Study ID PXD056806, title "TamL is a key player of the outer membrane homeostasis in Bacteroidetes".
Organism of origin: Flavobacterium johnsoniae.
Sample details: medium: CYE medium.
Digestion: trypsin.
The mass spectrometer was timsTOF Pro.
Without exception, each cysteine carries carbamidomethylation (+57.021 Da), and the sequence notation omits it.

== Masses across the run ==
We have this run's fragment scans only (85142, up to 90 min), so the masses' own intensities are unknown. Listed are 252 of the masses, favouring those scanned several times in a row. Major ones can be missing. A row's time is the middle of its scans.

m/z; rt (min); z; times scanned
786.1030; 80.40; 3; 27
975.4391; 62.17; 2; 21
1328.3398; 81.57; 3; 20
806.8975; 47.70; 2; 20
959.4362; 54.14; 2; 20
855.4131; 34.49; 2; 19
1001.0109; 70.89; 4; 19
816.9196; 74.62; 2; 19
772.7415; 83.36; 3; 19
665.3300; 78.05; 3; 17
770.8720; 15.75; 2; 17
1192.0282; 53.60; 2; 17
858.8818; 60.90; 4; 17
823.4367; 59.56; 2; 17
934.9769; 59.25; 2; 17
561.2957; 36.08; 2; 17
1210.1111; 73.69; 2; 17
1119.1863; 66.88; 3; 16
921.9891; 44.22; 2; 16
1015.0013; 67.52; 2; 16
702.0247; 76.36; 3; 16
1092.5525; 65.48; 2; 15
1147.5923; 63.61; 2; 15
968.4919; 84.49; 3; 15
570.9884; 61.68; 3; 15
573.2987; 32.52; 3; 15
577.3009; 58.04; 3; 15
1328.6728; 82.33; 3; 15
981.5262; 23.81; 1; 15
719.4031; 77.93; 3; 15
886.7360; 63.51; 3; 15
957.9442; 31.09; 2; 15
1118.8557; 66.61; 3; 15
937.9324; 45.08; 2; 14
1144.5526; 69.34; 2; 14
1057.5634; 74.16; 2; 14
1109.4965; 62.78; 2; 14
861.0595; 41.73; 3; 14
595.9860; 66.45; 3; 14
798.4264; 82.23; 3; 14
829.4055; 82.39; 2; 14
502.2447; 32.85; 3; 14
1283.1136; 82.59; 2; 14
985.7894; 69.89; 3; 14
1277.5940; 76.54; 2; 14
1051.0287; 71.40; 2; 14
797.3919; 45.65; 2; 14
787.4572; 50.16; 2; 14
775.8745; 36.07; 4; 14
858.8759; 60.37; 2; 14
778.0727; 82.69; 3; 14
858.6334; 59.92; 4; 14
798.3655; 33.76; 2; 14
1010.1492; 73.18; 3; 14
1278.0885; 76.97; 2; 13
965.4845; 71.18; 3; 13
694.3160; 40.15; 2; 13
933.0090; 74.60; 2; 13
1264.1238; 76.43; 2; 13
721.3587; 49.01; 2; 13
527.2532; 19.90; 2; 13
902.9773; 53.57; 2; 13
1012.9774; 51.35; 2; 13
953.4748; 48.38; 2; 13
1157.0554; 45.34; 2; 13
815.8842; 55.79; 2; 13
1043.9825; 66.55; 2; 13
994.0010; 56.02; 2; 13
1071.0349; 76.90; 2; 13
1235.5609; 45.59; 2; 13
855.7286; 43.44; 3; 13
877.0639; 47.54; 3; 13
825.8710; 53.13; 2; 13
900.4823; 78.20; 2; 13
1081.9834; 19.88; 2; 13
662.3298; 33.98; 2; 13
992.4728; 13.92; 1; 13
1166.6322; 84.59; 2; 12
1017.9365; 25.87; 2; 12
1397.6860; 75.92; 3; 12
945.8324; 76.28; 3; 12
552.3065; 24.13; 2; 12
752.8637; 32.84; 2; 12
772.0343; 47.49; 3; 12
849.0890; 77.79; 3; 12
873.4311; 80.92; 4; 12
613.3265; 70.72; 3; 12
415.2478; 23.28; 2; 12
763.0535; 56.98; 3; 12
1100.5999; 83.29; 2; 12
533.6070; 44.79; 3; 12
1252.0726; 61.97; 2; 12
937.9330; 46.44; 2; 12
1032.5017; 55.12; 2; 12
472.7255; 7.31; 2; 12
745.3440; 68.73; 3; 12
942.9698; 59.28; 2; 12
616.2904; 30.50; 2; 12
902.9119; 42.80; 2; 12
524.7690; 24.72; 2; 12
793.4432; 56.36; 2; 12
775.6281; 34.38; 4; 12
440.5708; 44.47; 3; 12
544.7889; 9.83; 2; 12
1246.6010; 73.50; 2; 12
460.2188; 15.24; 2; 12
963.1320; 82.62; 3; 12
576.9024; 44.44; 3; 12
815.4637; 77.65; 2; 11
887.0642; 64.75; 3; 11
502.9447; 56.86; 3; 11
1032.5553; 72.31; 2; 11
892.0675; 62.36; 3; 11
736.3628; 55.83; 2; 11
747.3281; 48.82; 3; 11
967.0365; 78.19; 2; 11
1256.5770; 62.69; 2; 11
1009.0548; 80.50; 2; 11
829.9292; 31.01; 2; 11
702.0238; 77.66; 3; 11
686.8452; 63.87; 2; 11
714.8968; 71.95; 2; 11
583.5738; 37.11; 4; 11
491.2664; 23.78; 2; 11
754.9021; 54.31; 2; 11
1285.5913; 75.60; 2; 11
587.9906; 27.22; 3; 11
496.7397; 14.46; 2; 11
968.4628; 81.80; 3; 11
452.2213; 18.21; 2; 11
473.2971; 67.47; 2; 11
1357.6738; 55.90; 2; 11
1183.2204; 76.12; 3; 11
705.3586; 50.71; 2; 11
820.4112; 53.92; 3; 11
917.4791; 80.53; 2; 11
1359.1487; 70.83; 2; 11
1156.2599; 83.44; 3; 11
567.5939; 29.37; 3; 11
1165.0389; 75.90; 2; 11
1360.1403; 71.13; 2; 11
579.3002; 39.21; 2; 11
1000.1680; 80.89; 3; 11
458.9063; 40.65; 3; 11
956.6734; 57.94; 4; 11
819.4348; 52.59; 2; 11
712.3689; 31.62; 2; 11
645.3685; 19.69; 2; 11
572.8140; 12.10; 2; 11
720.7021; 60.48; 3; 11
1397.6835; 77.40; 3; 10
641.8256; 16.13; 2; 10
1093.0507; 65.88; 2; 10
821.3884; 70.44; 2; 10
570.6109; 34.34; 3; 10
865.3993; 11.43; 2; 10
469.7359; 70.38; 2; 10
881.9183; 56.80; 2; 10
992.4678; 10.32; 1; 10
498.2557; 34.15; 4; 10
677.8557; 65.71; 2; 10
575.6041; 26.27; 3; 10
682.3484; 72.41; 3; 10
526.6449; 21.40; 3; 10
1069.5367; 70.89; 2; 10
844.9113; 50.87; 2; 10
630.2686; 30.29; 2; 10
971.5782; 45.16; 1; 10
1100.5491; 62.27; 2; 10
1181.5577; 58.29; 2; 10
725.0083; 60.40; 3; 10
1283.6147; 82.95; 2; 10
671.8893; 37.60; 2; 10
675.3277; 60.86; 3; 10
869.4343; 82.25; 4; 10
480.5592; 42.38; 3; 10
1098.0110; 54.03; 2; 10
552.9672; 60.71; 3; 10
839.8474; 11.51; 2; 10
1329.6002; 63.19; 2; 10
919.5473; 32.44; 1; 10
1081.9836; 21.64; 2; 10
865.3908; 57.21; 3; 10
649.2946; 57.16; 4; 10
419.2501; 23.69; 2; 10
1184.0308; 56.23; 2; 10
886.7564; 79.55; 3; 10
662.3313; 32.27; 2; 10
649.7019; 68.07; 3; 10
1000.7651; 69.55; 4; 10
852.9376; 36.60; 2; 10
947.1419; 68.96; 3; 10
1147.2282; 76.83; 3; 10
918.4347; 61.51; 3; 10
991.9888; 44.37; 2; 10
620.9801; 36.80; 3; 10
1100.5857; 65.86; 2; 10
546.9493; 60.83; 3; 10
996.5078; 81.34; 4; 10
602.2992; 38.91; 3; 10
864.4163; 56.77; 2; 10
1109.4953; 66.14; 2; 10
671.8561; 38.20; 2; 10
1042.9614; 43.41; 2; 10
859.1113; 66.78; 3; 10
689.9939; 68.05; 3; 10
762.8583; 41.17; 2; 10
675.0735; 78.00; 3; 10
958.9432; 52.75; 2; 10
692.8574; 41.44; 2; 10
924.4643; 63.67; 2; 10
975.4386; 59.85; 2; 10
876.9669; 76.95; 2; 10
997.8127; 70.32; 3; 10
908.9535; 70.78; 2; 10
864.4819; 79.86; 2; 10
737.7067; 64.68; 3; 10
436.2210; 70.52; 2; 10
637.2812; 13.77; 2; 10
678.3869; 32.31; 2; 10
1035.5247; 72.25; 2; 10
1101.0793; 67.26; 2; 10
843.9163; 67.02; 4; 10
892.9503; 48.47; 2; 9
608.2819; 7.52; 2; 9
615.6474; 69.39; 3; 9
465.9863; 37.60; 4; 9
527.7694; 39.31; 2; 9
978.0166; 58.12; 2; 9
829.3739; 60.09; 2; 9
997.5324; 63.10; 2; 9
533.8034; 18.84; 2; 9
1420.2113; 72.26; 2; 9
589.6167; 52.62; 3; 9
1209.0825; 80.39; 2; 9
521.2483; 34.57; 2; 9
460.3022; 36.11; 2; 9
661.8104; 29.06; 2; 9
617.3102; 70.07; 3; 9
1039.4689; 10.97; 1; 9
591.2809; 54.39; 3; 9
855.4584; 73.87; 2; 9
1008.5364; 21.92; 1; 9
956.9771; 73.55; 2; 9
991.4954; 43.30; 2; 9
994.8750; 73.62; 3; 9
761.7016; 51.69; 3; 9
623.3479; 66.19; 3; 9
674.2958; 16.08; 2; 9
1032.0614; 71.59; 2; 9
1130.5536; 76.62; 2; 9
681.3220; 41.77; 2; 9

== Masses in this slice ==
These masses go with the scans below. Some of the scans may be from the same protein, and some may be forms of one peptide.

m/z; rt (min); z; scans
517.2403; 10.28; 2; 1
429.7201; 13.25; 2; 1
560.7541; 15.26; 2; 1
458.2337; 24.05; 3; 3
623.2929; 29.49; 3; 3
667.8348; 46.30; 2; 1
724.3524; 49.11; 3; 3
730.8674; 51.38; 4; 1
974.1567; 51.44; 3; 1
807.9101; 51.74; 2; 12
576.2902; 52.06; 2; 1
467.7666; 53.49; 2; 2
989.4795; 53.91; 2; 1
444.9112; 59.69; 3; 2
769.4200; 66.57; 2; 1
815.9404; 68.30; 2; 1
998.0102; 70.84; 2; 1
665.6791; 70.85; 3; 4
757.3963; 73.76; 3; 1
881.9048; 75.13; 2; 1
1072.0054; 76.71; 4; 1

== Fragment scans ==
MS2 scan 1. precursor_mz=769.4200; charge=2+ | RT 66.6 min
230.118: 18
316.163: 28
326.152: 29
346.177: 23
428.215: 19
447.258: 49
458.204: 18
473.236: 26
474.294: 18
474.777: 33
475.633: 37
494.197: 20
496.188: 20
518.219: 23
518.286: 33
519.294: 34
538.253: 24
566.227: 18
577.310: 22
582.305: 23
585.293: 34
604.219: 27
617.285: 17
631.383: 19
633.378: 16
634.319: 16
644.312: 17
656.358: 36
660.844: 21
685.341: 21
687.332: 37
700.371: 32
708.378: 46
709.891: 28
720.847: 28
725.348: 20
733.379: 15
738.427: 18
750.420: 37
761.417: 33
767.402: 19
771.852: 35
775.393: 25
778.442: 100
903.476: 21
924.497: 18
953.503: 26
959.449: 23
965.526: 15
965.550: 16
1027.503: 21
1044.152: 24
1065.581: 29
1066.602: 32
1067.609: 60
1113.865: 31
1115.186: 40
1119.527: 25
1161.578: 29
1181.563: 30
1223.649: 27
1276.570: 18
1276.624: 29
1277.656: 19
Sequences that fit: {"NLSGTTSVFLANVSK": "90%"}
Protein: Prokaryotic RING finger family 4 (Fjoh_4747, A5FAM6)
Annotation: y4 (447.258) | b5 (473.236) | y5 (518.286) | y6 (631.383) | y7-NH3 (761.417) | y7 (778.442) | y10 (1065.581) | y12 (1223.649)

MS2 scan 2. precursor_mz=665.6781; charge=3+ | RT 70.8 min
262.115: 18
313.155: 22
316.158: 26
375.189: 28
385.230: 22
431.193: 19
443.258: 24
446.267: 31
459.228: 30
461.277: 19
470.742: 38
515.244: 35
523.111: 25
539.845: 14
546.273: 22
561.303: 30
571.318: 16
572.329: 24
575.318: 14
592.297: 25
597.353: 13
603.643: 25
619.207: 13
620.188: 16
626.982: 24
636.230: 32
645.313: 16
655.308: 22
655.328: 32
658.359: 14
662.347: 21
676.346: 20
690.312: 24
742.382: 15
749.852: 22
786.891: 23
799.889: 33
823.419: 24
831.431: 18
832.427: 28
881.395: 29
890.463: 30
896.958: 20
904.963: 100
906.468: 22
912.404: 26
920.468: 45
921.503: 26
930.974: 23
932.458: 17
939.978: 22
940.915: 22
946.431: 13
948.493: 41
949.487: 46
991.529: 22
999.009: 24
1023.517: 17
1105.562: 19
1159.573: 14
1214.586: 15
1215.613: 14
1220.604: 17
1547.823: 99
Sequences that fit: {"VSFNLTLDNAPFTEGNKK": "99%"}
Protein: Peptidase subfamily M16B-like protein (Fjoh_1543, A5FJP3)
Annotation: b4-NH3 (431.193) | y4 (446.267) | b5 (561.303) | y5 (575.318) | y16^3 (603.643) | b6-NH3 (645.313) | y6-H2O (658.359) | b6 (662.347) | y7 (823.419) | y15^2 (831.431) | b8 (890.463) | y16^2 (904.963) | y8 (920.468) | y17-NH3^2 (939.978) | y17^2 (948.493) | y9 (991.529) | y10 (1105.562) | y11 (1220.604) | y14 (1547.823)

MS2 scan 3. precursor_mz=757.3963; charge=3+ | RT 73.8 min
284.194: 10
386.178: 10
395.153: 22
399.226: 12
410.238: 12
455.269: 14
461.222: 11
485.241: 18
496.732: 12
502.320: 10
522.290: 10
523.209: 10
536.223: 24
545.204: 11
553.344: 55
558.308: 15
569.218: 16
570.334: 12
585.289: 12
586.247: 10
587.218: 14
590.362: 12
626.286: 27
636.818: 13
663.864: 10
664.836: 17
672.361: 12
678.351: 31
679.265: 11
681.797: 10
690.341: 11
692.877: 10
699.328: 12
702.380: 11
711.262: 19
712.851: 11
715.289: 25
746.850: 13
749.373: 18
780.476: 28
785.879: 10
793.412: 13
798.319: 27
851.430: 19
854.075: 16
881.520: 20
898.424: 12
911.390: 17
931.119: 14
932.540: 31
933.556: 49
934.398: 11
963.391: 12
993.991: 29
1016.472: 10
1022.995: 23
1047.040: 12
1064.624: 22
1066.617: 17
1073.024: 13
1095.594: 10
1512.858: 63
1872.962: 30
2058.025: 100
Sequences that fit: {"IVADGLNDETFDVTNIGVHLK": "90%"}
Protein: tRNA uridine(34) hydroxylase (trhO, A5FLI0)
Annotation: b3 (284.194) | b4 (399.226) | y5 (553.344) | y12-NH3^2 (663.864) | y12^2 (672.361) | y7 (780.476) | y14-NH3^2 (785.879) | y15^2 (851.430) | y8 (881.520) | y18^2 (993.991) | y19 (2058.025)

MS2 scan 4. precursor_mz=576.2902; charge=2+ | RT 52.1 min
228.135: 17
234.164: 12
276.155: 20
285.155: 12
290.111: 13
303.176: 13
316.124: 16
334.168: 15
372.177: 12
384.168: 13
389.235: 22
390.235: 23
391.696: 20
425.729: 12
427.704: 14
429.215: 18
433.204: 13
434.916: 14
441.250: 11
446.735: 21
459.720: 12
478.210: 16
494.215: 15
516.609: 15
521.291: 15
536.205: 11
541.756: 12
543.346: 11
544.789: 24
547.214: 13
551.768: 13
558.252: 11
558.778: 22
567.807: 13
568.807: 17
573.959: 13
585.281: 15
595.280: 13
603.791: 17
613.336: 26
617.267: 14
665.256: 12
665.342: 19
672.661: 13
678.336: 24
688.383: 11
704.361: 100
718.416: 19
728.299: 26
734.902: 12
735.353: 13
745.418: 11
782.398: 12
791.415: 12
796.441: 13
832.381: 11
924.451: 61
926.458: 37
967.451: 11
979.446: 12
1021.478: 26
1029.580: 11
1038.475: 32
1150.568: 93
Sequences that fit: {"LNGYWEIEK": "99%"}
Protein: Hypothetical lipoprotein (Fjoh_4978, A5F9Z8)
Annotation: b2 (228.135) | y2 (276.155) | b3 (285.155) | internal-EIE (372.177) | y3 (389.235) | internal-WEI (429.215) | internal-WEIE (558.252) | b5-NH3 (617.267) | y5 (704.361) | y7 (924.451) | y8-NH3 (1021.478) | y8 (1038.475)

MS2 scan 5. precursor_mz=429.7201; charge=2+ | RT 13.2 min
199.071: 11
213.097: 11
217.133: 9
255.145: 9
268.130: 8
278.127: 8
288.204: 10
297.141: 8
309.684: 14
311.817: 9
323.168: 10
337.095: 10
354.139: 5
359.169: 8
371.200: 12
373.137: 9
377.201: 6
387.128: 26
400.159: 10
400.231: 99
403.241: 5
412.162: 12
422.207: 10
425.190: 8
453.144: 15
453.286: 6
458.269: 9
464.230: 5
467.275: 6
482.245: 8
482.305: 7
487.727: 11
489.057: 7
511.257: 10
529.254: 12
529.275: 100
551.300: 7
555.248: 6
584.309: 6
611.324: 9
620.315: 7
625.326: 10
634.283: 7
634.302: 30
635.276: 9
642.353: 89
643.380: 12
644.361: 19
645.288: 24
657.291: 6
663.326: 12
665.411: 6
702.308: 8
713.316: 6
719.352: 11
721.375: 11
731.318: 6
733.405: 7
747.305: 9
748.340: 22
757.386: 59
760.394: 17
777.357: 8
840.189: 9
Sequences that fit: {"TDLEAGPR": "99%"}
Protein: 6-phosphogluconolactonase (Fjoh_4700, A5FAR3)
Annotation: b2-H2O (199.071) | y2-NH3 (255.145) | y4 (400.231) | y5-H2O (511.257) | y5 (529.275) | y6-NH3 (625.326) | y6 (642.353) | y7 (757.386)

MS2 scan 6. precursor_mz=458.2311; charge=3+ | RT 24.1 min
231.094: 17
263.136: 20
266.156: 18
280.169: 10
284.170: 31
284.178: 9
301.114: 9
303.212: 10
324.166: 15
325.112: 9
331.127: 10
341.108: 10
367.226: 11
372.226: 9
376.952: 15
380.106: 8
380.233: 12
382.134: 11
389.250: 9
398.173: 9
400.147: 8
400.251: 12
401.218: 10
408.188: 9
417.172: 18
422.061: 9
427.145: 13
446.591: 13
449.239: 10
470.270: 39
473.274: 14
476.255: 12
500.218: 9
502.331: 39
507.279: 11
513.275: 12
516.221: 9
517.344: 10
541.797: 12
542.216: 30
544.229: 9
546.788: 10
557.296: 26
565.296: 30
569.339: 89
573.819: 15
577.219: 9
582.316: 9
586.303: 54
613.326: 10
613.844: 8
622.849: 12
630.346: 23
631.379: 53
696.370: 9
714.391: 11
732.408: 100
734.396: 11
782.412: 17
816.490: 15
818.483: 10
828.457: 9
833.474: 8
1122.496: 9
Sequences that fit: {"SGGENPVYVSVHK": "99%"}
Protein: 6-phosphogluconolactonase (Fjoh_4700, A5FAR3)
Annotation: y2 (284.170) | internal-GEN (301.114) | internal-SVH (324.166) | b4 (331.127) | internal-VYVS (449.239) | y4 (470.270) | y9-NH3^2 (513.275) | b6 (542.216) | y5 (569.339) | y10^2 (586.303) | y6-H2O (714.391) | y6 (732.408)

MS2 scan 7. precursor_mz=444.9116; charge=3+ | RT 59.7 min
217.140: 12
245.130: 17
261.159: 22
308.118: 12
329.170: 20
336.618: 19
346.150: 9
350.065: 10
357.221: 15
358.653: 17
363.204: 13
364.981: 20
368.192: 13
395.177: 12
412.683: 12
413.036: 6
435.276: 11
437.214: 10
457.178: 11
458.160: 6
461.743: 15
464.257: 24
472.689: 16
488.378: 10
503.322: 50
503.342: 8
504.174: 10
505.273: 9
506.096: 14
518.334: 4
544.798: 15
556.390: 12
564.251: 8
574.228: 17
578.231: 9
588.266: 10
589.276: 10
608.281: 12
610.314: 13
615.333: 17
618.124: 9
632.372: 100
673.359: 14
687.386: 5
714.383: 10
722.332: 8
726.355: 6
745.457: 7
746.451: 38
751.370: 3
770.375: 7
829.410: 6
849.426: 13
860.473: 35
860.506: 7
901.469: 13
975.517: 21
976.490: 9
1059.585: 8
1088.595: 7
Sequences that fit: {"LMIDDIESLRK": "99%"}
Protein: Peptidase family S33 (Fjoh_0689, A5FM48)
Annotation: a2 (217.140) | b2 (245.130) | internal-SLR (357.221) | y4 (503.322) | y9^2 (544.798) | b5 (588.266) | y10^2 (610.314) | y5-NH3 (615.333) | y5 (632.372) | y6 (745.457) | y7 (860.473) | y8 (975.517) | y9 (1088.595)

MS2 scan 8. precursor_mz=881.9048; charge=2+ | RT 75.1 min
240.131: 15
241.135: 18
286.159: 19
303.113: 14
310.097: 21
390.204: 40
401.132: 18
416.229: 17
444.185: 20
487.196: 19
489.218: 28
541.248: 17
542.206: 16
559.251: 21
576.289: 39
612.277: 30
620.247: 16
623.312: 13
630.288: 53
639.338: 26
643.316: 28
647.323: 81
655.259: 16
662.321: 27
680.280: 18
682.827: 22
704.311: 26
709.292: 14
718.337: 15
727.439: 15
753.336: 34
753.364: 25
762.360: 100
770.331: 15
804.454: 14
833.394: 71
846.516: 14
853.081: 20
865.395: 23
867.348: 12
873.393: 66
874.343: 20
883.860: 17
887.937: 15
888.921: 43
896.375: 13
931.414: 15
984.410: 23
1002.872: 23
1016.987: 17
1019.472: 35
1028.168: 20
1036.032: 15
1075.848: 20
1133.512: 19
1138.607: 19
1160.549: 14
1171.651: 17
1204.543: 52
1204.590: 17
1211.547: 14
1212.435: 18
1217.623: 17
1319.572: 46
Sequences that fit: {"ASVWDANWADAWNTR": "99%"}
Protein: Amino acid transporter (BKM63_10935, A0A1J7CKM4)
Annotation: b3-H2O (240.131) | y3 (390.204) | internal-WADA (444.185) | internal-WDAN (487.196) | b5-H2O (541.248) | b5 (559.251) | y4 (576.289) | b6-H2O (612.277) | b6 (630.288) | y5 (647.323) | y12^2 (753.336) | y6 (762.360) | y7 (833.394) | parent-NH3^2 (873.393) | b9-NH3 (984.410) | y8 (1019.472) | y9 (1133.512) | y10 (1204.543) | y11 (1319.572)

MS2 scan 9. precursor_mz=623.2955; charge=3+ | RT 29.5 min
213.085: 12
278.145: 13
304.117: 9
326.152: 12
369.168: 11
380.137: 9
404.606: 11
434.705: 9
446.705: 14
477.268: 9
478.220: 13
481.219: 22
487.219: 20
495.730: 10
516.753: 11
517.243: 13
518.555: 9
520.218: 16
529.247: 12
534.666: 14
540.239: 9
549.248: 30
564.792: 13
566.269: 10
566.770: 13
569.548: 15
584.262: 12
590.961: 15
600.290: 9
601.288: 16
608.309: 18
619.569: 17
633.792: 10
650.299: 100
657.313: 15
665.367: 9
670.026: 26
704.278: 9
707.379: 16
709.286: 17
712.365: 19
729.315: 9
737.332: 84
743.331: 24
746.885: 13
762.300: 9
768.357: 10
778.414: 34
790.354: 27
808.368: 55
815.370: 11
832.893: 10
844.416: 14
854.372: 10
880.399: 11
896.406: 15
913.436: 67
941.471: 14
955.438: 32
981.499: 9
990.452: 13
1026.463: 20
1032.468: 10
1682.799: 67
Sequences that fit: {"GQNEDKAVAFASTAESDK": "99%"}
Protein: Hypothetical lipoprotein (Fjoh_2288, A5FHJ9)
Annotation: y7^2 (369.168) | y4 (478.220) | y5 (549.248) | b11^2 (566.269) | b11^2 M+1 (566.770) | b12-NH3^2 (601.288) | y6 (650.299) | y7 (737.332) | b7 (743.331) | y8-H2O (790.354) | y8 (808.368) | y16-H2O^2 (832.893) | b9-NH3 (896.406) | b9 (913.436) | y9 (955.438) | y10 (1026.463) | y16 (1682.799)
Probably co-isolated: SSEYAVMSATAK, charge 2, m/z 622.79; its peaks: y5 (477.268) | y6 (608.309) | y7 (707.379) | y8 (778.414) | y9 (941.471)

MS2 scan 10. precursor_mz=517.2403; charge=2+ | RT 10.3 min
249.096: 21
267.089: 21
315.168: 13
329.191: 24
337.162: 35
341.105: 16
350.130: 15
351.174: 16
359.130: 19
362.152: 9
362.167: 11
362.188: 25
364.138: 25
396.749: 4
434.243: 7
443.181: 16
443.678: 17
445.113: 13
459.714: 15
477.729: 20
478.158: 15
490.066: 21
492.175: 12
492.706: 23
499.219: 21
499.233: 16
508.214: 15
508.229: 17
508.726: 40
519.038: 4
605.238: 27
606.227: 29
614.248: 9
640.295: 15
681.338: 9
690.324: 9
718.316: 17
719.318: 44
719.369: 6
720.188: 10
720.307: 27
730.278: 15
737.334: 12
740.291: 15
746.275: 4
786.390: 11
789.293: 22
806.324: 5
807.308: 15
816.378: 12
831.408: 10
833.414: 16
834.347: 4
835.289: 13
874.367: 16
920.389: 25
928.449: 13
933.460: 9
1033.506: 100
Sequences that fit: none found

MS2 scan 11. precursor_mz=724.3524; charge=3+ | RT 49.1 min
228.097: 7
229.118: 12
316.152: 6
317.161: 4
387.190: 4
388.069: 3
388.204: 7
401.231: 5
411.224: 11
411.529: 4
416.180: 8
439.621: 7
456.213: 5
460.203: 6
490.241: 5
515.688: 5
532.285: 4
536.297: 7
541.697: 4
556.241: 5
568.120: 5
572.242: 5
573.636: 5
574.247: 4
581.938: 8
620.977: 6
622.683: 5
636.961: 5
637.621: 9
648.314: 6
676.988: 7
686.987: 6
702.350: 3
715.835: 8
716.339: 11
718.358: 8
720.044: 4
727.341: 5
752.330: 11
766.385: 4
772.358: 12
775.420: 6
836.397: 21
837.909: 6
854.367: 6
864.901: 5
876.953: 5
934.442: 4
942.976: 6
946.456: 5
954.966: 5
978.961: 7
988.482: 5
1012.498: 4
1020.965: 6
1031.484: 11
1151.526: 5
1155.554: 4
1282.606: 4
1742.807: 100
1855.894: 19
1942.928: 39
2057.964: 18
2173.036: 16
Sequences that fit: {"IDSIAQNFQYTDGSVNKDR": "99%"}
Protein: 6-phosphogluconolactonase (Fjoh_4700, A5FAR3)
Annotation: b2 (229.118) | b3 (316.152) | internal-DSIA (387.190) | y7^2 (388.204) | b4-H2O (411.224) | y4 (532.285) | y17^3 (648.314) | parent-H2O^3 (718.358) | y13^2 (772.358) | y7 (775.420) | y14^2 (836.397) | y18-NH3^2 (1020.965) | y11 (1282.606) | y15 (1742.807) | y16 (1855.894) | y17 (1942.928) | y18 (2057.964)

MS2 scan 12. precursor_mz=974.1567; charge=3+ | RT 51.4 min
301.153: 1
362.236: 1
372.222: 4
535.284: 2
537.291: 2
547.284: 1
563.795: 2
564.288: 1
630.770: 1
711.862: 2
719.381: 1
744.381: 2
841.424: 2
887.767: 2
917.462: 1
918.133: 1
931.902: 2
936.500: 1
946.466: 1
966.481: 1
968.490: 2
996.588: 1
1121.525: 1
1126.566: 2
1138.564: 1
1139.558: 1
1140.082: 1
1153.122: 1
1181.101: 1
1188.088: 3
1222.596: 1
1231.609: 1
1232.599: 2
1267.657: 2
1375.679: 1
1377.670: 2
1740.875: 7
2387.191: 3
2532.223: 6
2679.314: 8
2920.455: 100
Sequences that fit: {"AVAFASTAESDKQLVFENPKHDYPQK": "90%"}
Protein: Hypothetical lipoprotein (Fjoh_2288, A5FHJ9)
Annotation: y3 (372.222) | y4 (535.284) | b6 (547.284) | y9^2 (563.795) | b8 (719.381) | b18-NH3^2 (946.466) | parent-NH3^3 (968.490) | y9 (1126.566) | y21-NH3^2 (1222.596) | y24^2 (1375.679) | y22 (2532.223) | y23 (2679.314) | parent (2920.455)

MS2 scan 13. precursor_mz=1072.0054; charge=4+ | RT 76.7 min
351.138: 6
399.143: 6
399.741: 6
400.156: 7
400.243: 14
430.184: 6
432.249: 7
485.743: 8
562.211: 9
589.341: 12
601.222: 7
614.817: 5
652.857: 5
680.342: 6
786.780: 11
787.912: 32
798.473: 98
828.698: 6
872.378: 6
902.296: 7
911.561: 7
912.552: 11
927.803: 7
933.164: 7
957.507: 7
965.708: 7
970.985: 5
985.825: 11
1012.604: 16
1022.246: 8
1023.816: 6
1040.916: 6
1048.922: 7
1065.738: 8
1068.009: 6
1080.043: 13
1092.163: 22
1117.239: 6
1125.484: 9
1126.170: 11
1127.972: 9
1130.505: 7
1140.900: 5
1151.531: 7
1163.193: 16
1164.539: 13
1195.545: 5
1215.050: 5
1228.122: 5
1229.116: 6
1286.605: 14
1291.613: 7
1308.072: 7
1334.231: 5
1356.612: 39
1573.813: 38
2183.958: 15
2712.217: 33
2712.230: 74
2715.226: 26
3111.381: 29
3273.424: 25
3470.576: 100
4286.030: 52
Sequences that fit: {"SAIRDNDPVIFMESEQMYGDKGEVPDGEYTIPLGVADVK": "90%"}
Protein: Pyruvate dehydrogenase E1 component beta subunit (SAMN05444388_101466, A0A1B2TXN7)
Annotation: y8^2 (399.741) | y4 (432.249) | internal-PDGEY (562.211) | b11^2 (614.817) | y12^2 (652.857) | b12^2 (680.342) | y8 (798.473) | b22^3 (828.698) | y9 (911.561) | y10 (1012.604) | y21^2 (1080.043) | b30^3 (1125.484) | b31^3 (1163.193) | b32^3 (1195.545) | y35^3 (1286.605) | b24^2 (1356.612) | y15 (1573.813) | b19 (2183.958) | b24 (2712.230) | b29 (3273.424) | b31-NH3 (3470.576)

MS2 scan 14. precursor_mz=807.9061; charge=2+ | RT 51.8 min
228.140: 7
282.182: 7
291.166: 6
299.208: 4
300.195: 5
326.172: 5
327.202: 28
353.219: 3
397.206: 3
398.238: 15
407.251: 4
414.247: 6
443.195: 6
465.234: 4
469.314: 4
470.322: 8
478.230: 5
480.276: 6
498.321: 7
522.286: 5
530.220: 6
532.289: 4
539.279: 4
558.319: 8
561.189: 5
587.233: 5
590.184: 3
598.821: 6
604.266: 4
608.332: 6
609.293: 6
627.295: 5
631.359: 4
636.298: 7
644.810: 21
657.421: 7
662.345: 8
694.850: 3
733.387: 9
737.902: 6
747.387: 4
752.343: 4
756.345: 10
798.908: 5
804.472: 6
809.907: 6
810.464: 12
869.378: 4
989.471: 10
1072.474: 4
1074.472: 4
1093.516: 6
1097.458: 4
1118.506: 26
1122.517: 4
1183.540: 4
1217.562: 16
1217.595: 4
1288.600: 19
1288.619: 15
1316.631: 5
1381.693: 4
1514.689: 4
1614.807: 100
Sequences that fit: {"LNVAVEQDDHSFLK": "90%"}
Protein: tRNA uridine(34) hydroxylase (trhO, A5FLI0)
Annotation: a3 (299.208) | b3 (327.202) | b4 (398.238) | b5-NH3 (480.276) | b6-H2O (608.332) | y10^2 (609.293) | y5 (631.359) | y11-NH3^2 (636.298) | y11^2 (644.810) | parent-H2O^2 (798.908) | y8 (989.471) | y9 (1118.506) | y10 (1217.595) | y11 (1288.619) | parent (1614.807)

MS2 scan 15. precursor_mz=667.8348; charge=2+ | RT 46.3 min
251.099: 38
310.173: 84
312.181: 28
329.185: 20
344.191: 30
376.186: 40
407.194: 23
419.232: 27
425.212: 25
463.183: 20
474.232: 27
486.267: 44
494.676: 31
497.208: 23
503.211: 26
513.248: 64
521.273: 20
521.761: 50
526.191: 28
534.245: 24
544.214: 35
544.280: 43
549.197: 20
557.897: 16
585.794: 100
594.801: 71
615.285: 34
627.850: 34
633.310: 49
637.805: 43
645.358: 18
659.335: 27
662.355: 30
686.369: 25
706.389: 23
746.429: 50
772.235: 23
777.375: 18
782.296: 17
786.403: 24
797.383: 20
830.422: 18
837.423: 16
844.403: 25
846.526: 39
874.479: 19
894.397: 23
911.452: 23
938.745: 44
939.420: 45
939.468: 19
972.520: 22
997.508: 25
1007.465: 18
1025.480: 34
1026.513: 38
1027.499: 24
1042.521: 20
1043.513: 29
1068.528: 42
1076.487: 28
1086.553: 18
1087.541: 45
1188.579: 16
Sequences that fit: {"FTDKGTFLDYK": "99%"}
Protein: Hypothetical lipoprotein (Fjoh_4978, A5F9Z8)
Annotation: y2 (310.173) | internal-FLD (376.186) | y3-H2O (407.194) | internal-GTFL (419.232) | b4-H2O (474.232) | y8^2 (486.267) | b9^2 (513.248) | y10-NH3^2 (585.794) | y6 (786.403) | b7 (797.383) | b9-H2O (1007.465) | b9 (1025.480) | y9-H2O (1068.528) | y9 (1086.553) | b10 (1188.579)

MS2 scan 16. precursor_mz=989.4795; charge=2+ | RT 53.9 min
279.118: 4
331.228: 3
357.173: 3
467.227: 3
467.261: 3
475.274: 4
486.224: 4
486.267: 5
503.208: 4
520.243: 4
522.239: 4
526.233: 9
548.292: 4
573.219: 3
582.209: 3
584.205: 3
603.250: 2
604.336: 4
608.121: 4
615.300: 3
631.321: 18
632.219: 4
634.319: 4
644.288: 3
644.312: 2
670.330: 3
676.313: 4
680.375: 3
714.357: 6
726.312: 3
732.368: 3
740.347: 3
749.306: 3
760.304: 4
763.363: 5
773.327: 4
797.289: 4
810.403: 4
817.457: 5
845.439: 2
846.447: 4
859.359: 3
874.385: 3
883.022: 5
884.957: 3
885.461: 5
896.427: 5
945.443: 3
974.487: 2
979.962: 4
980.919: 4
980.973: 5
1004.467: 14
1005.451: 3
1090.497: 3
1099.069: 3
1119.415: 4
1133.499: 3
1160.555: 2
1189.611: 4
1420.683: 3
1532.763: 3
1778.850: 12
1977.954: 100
Sequences that fit: {"AQVGQFTIENQELNSGDK": "90%"}
Protein: tRNA uridine(34) hydroxylase (trhO, A5FLI0)
Annotation: b5-NH3 (467.227) | y5-NH3 (503.208) | y5 (520.243) | y6-H2O (615.300) | b6 (631.321) | b7-H2O (714.357) | b7 (732.368) | a8 (817.457) | b8 (845.439) | y17-NH3^2 (945.443) | b9 (974.487) | parent-NH3^2 (980.973) | y9 (1004.467) | y10 (1133.499) | y16 (1778.850) | parent (1977.954)

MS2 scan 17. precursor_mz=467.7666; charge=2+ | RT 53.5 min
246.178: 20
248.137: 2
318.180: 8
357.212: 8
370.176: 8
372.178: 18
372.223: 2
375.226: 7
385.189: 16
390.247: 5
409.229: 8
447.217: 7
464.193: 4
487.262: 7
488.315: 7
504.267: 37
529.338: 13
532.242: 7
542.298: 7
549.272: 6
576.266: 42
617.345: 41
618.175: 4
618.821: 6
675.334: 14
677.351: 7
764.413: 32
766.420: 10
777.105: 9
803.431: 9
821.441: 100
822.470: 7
Sequences that fit: {"IGFELDIK": "99%"}
Protein: Peptidase subfamily M16B-like protein (Fjoh_1543, A5FJP3)
Annotation: b3 (318.180) | y3-H2O (357.212) | y3 (375.226) | b4 (447.217) | y4 (488.315) | b5-H2O (542.298) | y5 (617.345) | b6 (675.334) | y6 (764.413) | y7-H2O (803.431) | y7 (821.441)

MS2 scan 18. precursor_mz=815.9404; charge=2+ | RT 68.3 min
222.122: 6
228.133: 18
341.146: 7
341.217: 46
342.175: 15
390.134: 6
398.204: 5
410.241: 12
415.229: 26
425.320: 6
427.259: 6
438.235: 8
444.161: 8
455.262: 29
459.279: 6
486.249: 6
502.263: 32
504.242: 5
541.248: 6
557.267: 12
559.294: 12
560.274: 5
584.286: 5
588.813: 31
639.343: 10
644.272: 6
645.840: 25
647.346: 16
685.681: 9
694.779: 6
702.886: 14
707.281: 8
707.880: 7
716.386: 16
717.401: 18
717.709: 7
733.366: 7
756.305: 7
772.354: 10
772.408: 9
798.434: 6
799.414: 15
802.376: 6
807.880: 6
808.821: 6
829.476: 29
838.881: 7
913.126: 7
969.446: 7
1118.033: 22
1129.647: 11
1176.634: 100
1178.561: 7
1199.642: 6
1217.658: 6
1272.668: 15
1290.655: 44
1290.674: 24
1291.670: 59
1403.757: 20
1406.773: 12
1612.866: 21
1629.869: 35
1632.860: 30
Sequences that fit: {"NIINPSYLTISPNGK": "99%"}
Protein: 6-phosphogluconolactonase (Fjoh_4700, A5FAR3)
Annotation: b2 (228.133) | b3 (341.217) | y4-NH3 (398.204) | y4 (415.229) | b4-NH3 (438.235) | b4 (455.262) | y5 (502.263) | y11^2 (588.813) | b6 (639.343) | y12^2 (645.840) | y7 (716.386) | y8 (829.476) | b10 (1129.647) | y11 (1176.634) | b11-NH3 (1199.642) | y12-H2O (1272.668) | y12 (1290.674) | y13 (1403.757)

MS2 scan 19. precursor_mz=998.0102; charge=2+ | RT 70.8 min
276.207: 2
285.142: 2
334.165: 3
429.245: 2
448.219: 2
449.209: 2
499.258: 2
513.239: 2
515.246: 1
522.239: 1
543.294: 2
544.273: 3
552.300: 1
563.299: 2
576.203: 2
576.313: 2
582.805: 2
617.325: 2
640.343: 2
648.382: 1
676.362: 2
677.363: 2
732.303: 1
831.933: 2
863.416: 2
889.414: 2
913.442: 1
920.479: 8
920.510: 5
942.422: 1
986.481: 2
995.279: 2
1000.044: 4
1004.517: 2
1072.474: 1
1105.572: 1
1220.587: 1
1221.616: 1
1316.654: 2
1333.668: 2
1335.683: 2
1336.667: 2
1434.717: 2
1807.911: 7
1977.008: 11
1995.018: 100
The same neutral mass as scan 2, at another charge and at about the same time. The peaks in common include that scan's y8, y10 and y11.
Sequences that fit: {"VSFNLTLDNAPFTEGNKK": "90%"}
Protein: Peptidase subfamily M16B-like protein (Fjoh_1543, A5FJP3)
Annotation: y4-NH3 (429.245) | b4 (448.219) | b5-H2O (543.294) | b5-NH3 (544.273) | y6 (676.362) | y8 (920.479) | b9-H2O (986.481) | b9 (1004.517) | y10 (1105.572) | y11 (1220.587) | y12-NH3 (1316.654) | y12 (1333.668) | y13 (1434.717) | parent (1995.018)

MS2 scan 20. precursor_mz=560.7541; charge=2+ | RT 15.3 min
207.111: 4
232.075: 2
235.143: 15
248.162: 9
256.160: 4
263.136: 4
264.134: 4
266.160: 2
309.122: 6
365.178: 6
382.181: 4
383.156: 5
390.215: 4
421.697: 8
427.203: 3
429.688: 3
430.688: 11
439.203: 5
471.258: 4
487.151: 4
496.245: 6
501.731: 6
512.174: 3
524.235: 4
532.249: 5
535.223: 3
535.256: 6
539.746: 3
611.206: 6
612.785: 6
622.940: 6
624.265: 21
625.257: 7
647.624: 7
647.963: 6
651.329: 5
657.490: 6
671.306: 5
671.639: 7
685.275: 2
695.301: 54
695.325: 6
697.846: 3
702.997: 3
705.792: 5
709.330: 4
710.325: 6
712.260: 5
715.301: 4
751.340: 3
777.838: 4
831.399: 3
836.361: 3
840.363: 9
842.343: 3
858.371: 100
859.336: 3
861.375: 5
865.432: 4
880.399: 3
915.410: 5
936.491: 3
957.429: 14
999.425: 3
Sequences that fit: {"YVYACTDTK": "99%"}
Protein: 6-phosphogluconolactonase (Fjoh_4700, A5FAR3)
Annotation: internal-AC (232.075) | a2 (235.143) | y2 (248.162) | b2 (263.136) | y7^2 (429.688) | y5 (624.265) | y6 (695.301) | y7-H2O (840.363) | y7 (858.371) | y8 (957.429)

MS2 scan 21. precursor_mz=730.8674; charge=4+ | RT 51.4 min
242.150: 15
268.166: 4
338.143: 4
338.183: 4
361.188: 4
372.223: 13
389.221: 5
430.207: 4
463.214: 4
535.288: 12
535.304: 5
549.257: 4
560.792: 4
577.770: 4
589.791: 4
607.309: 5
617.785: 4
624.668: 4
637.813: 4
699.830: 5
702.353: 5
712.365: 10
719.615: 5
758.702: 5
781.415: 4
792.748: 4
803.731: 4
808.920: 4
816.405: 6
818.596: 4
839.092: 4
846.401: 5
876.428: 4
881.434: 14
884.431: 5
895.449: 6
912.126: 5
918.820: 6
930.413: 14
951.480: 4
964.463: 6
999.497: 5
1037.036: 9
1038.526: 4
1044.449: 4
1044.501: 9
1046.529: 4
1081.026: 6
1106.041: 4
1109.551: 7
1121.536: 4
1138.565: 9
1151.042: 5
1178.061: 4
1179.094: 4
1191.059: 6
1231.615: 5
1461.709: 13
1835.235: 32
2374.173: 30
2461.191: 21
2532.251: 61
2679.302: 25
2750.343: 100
The same neutral mass as scan 12, at another charge and at about the same time. Shared peaks include that scan's y3, y4, y22 and y23.
Sequences that fit: {"AVAFASTAESDKQLVFENPKHDYPQK": "90%"}
Protein: Hypothetical lipoprotein (Fjoh_2288, A5FHJ9)
Annotation: b3 (242.150) | y8^3 (338.183) | y3 (372.223) | b4 (389.221) | y4 (535.288) | b12^2 (589.791) | y17^2 (1037.036) | y9-NH3 (1109.551) | y20-NH3^2 (1179.094) | y20 (2374.173) | y21 (2461.191) | y22 (2532.251) | y23 (2679.302) | y24 (2750.343)

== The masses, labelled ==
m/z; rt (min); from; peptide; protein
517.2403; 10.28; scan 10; no label; -
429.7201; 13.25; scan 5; TDLEAGPR; 6-phosphogluconolactonase (A5FAR3)
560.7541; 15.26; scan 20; YVYACTDTK; 6-phosphogluconolactonase (A5FAR3)
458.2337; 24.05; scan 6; SGGENPVYVSVHK; 6-phosphogluconolactonase (A5FAR3)
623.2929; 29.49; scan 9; GQNEDKAVAFASTAESDK; Hypothetical lipoprotein (A5FHJ9)
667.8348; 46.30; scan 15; FTDKGTFLDYK; Hypothetical lipoprotein (A5F9Z8)
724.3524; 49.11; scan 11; IDSIAQNFQYTDGSVNKDR; 6-phosphogluconolactonase (A5FAR3)
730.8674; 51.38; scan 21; AVAFASTAESDKQLVFENPKHDYPQK; Hypothetical lipoprotein (A5FHJ9)
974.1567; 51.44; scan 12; AVAFASTAESDKQLVFENPKHDYPQK; Hypothetical lipoprotein (A5FHJ9)
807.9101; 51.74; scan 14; LNVAVEQDDHSFLK; trhO
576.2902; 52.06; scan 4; LNGYWEIEK; Hypothetical lipoprotein (A5F9Z8)
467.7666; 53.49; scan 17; IGFELDIK; Peptidase subfamily M16B-like protein (A5FJP3)
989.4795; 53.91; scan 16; AQVGQFTIENQELNSGDK; trhO
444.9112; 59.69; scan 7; LMIDDIESLRK; Peptidase family S33 (A5FM48)
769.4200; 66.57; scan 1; NLSGTTSVFLANVSK; Prokaryotic RING finger family 4 (A5FAM6)
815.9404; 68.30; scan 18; NIINPSYLTISPNGK; 6-phosphogluconolactonase (A5FAR3)
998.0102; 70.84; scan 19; VSFNLTLDNAPFTEGNKK; Peptidase subfamily M16B-like protein (A5FJP3)
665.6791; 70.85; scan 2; VSFNLTLDNAPFTEGNKK; Peptidase subfamily M16B-like protein (A5FJP3)
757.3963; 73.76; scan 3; IVADGLNDETFDVTNIGVHLK; trhO
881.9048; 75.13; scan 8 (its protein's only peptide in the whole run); ASVWDANWADAWNTR; Amino acid transporter (A0A1J7CKM4) (rests on one peptide)
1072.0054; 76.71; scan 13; SAIRDNDPVIFMESEQMYGDKGEVPDGEYTIPLGVADVK; Pyruvate dehydrogenase E1 component beta subunit (A0A1B2TXN7)

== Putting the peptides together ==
- Scans 2, 17 and 19: 2 peptides of Peptidase subfamily M16B-like protein (Fjoh_1543, A5FJP3). These scans cover residues 60-77 and 659-666 of its 682 residues.
- Scans 3, 14 and 16: 3 peptides of tRNA uridine(34) hydroxylase (trhO, A5FLI0). These scans cover residues 93-106, 115-135 and 392-409 of its 462 residues.
- Scans 4 and 15: 2 peptides of Hypothetical lipoprotein (Fjoh_4978, A5F9Z8). These scans cover residues 29-37 and 90-100 of its 146 residues.
- Scans 5, 6, 11, 18 and 20: 5 peptides of 6-phosphogluconolactonase (Fjoh_4700, A5FAR3). These scans cover residues 59-82, 109-121, 147-165 and 216-223 of its 374 residues.
- Scans 9, 12 and 21: 2 peptides of Hypothetical lipoprotein (Fjoh_2288, A5FHJ9). These scans cover residues 94-125 of its 159 residues.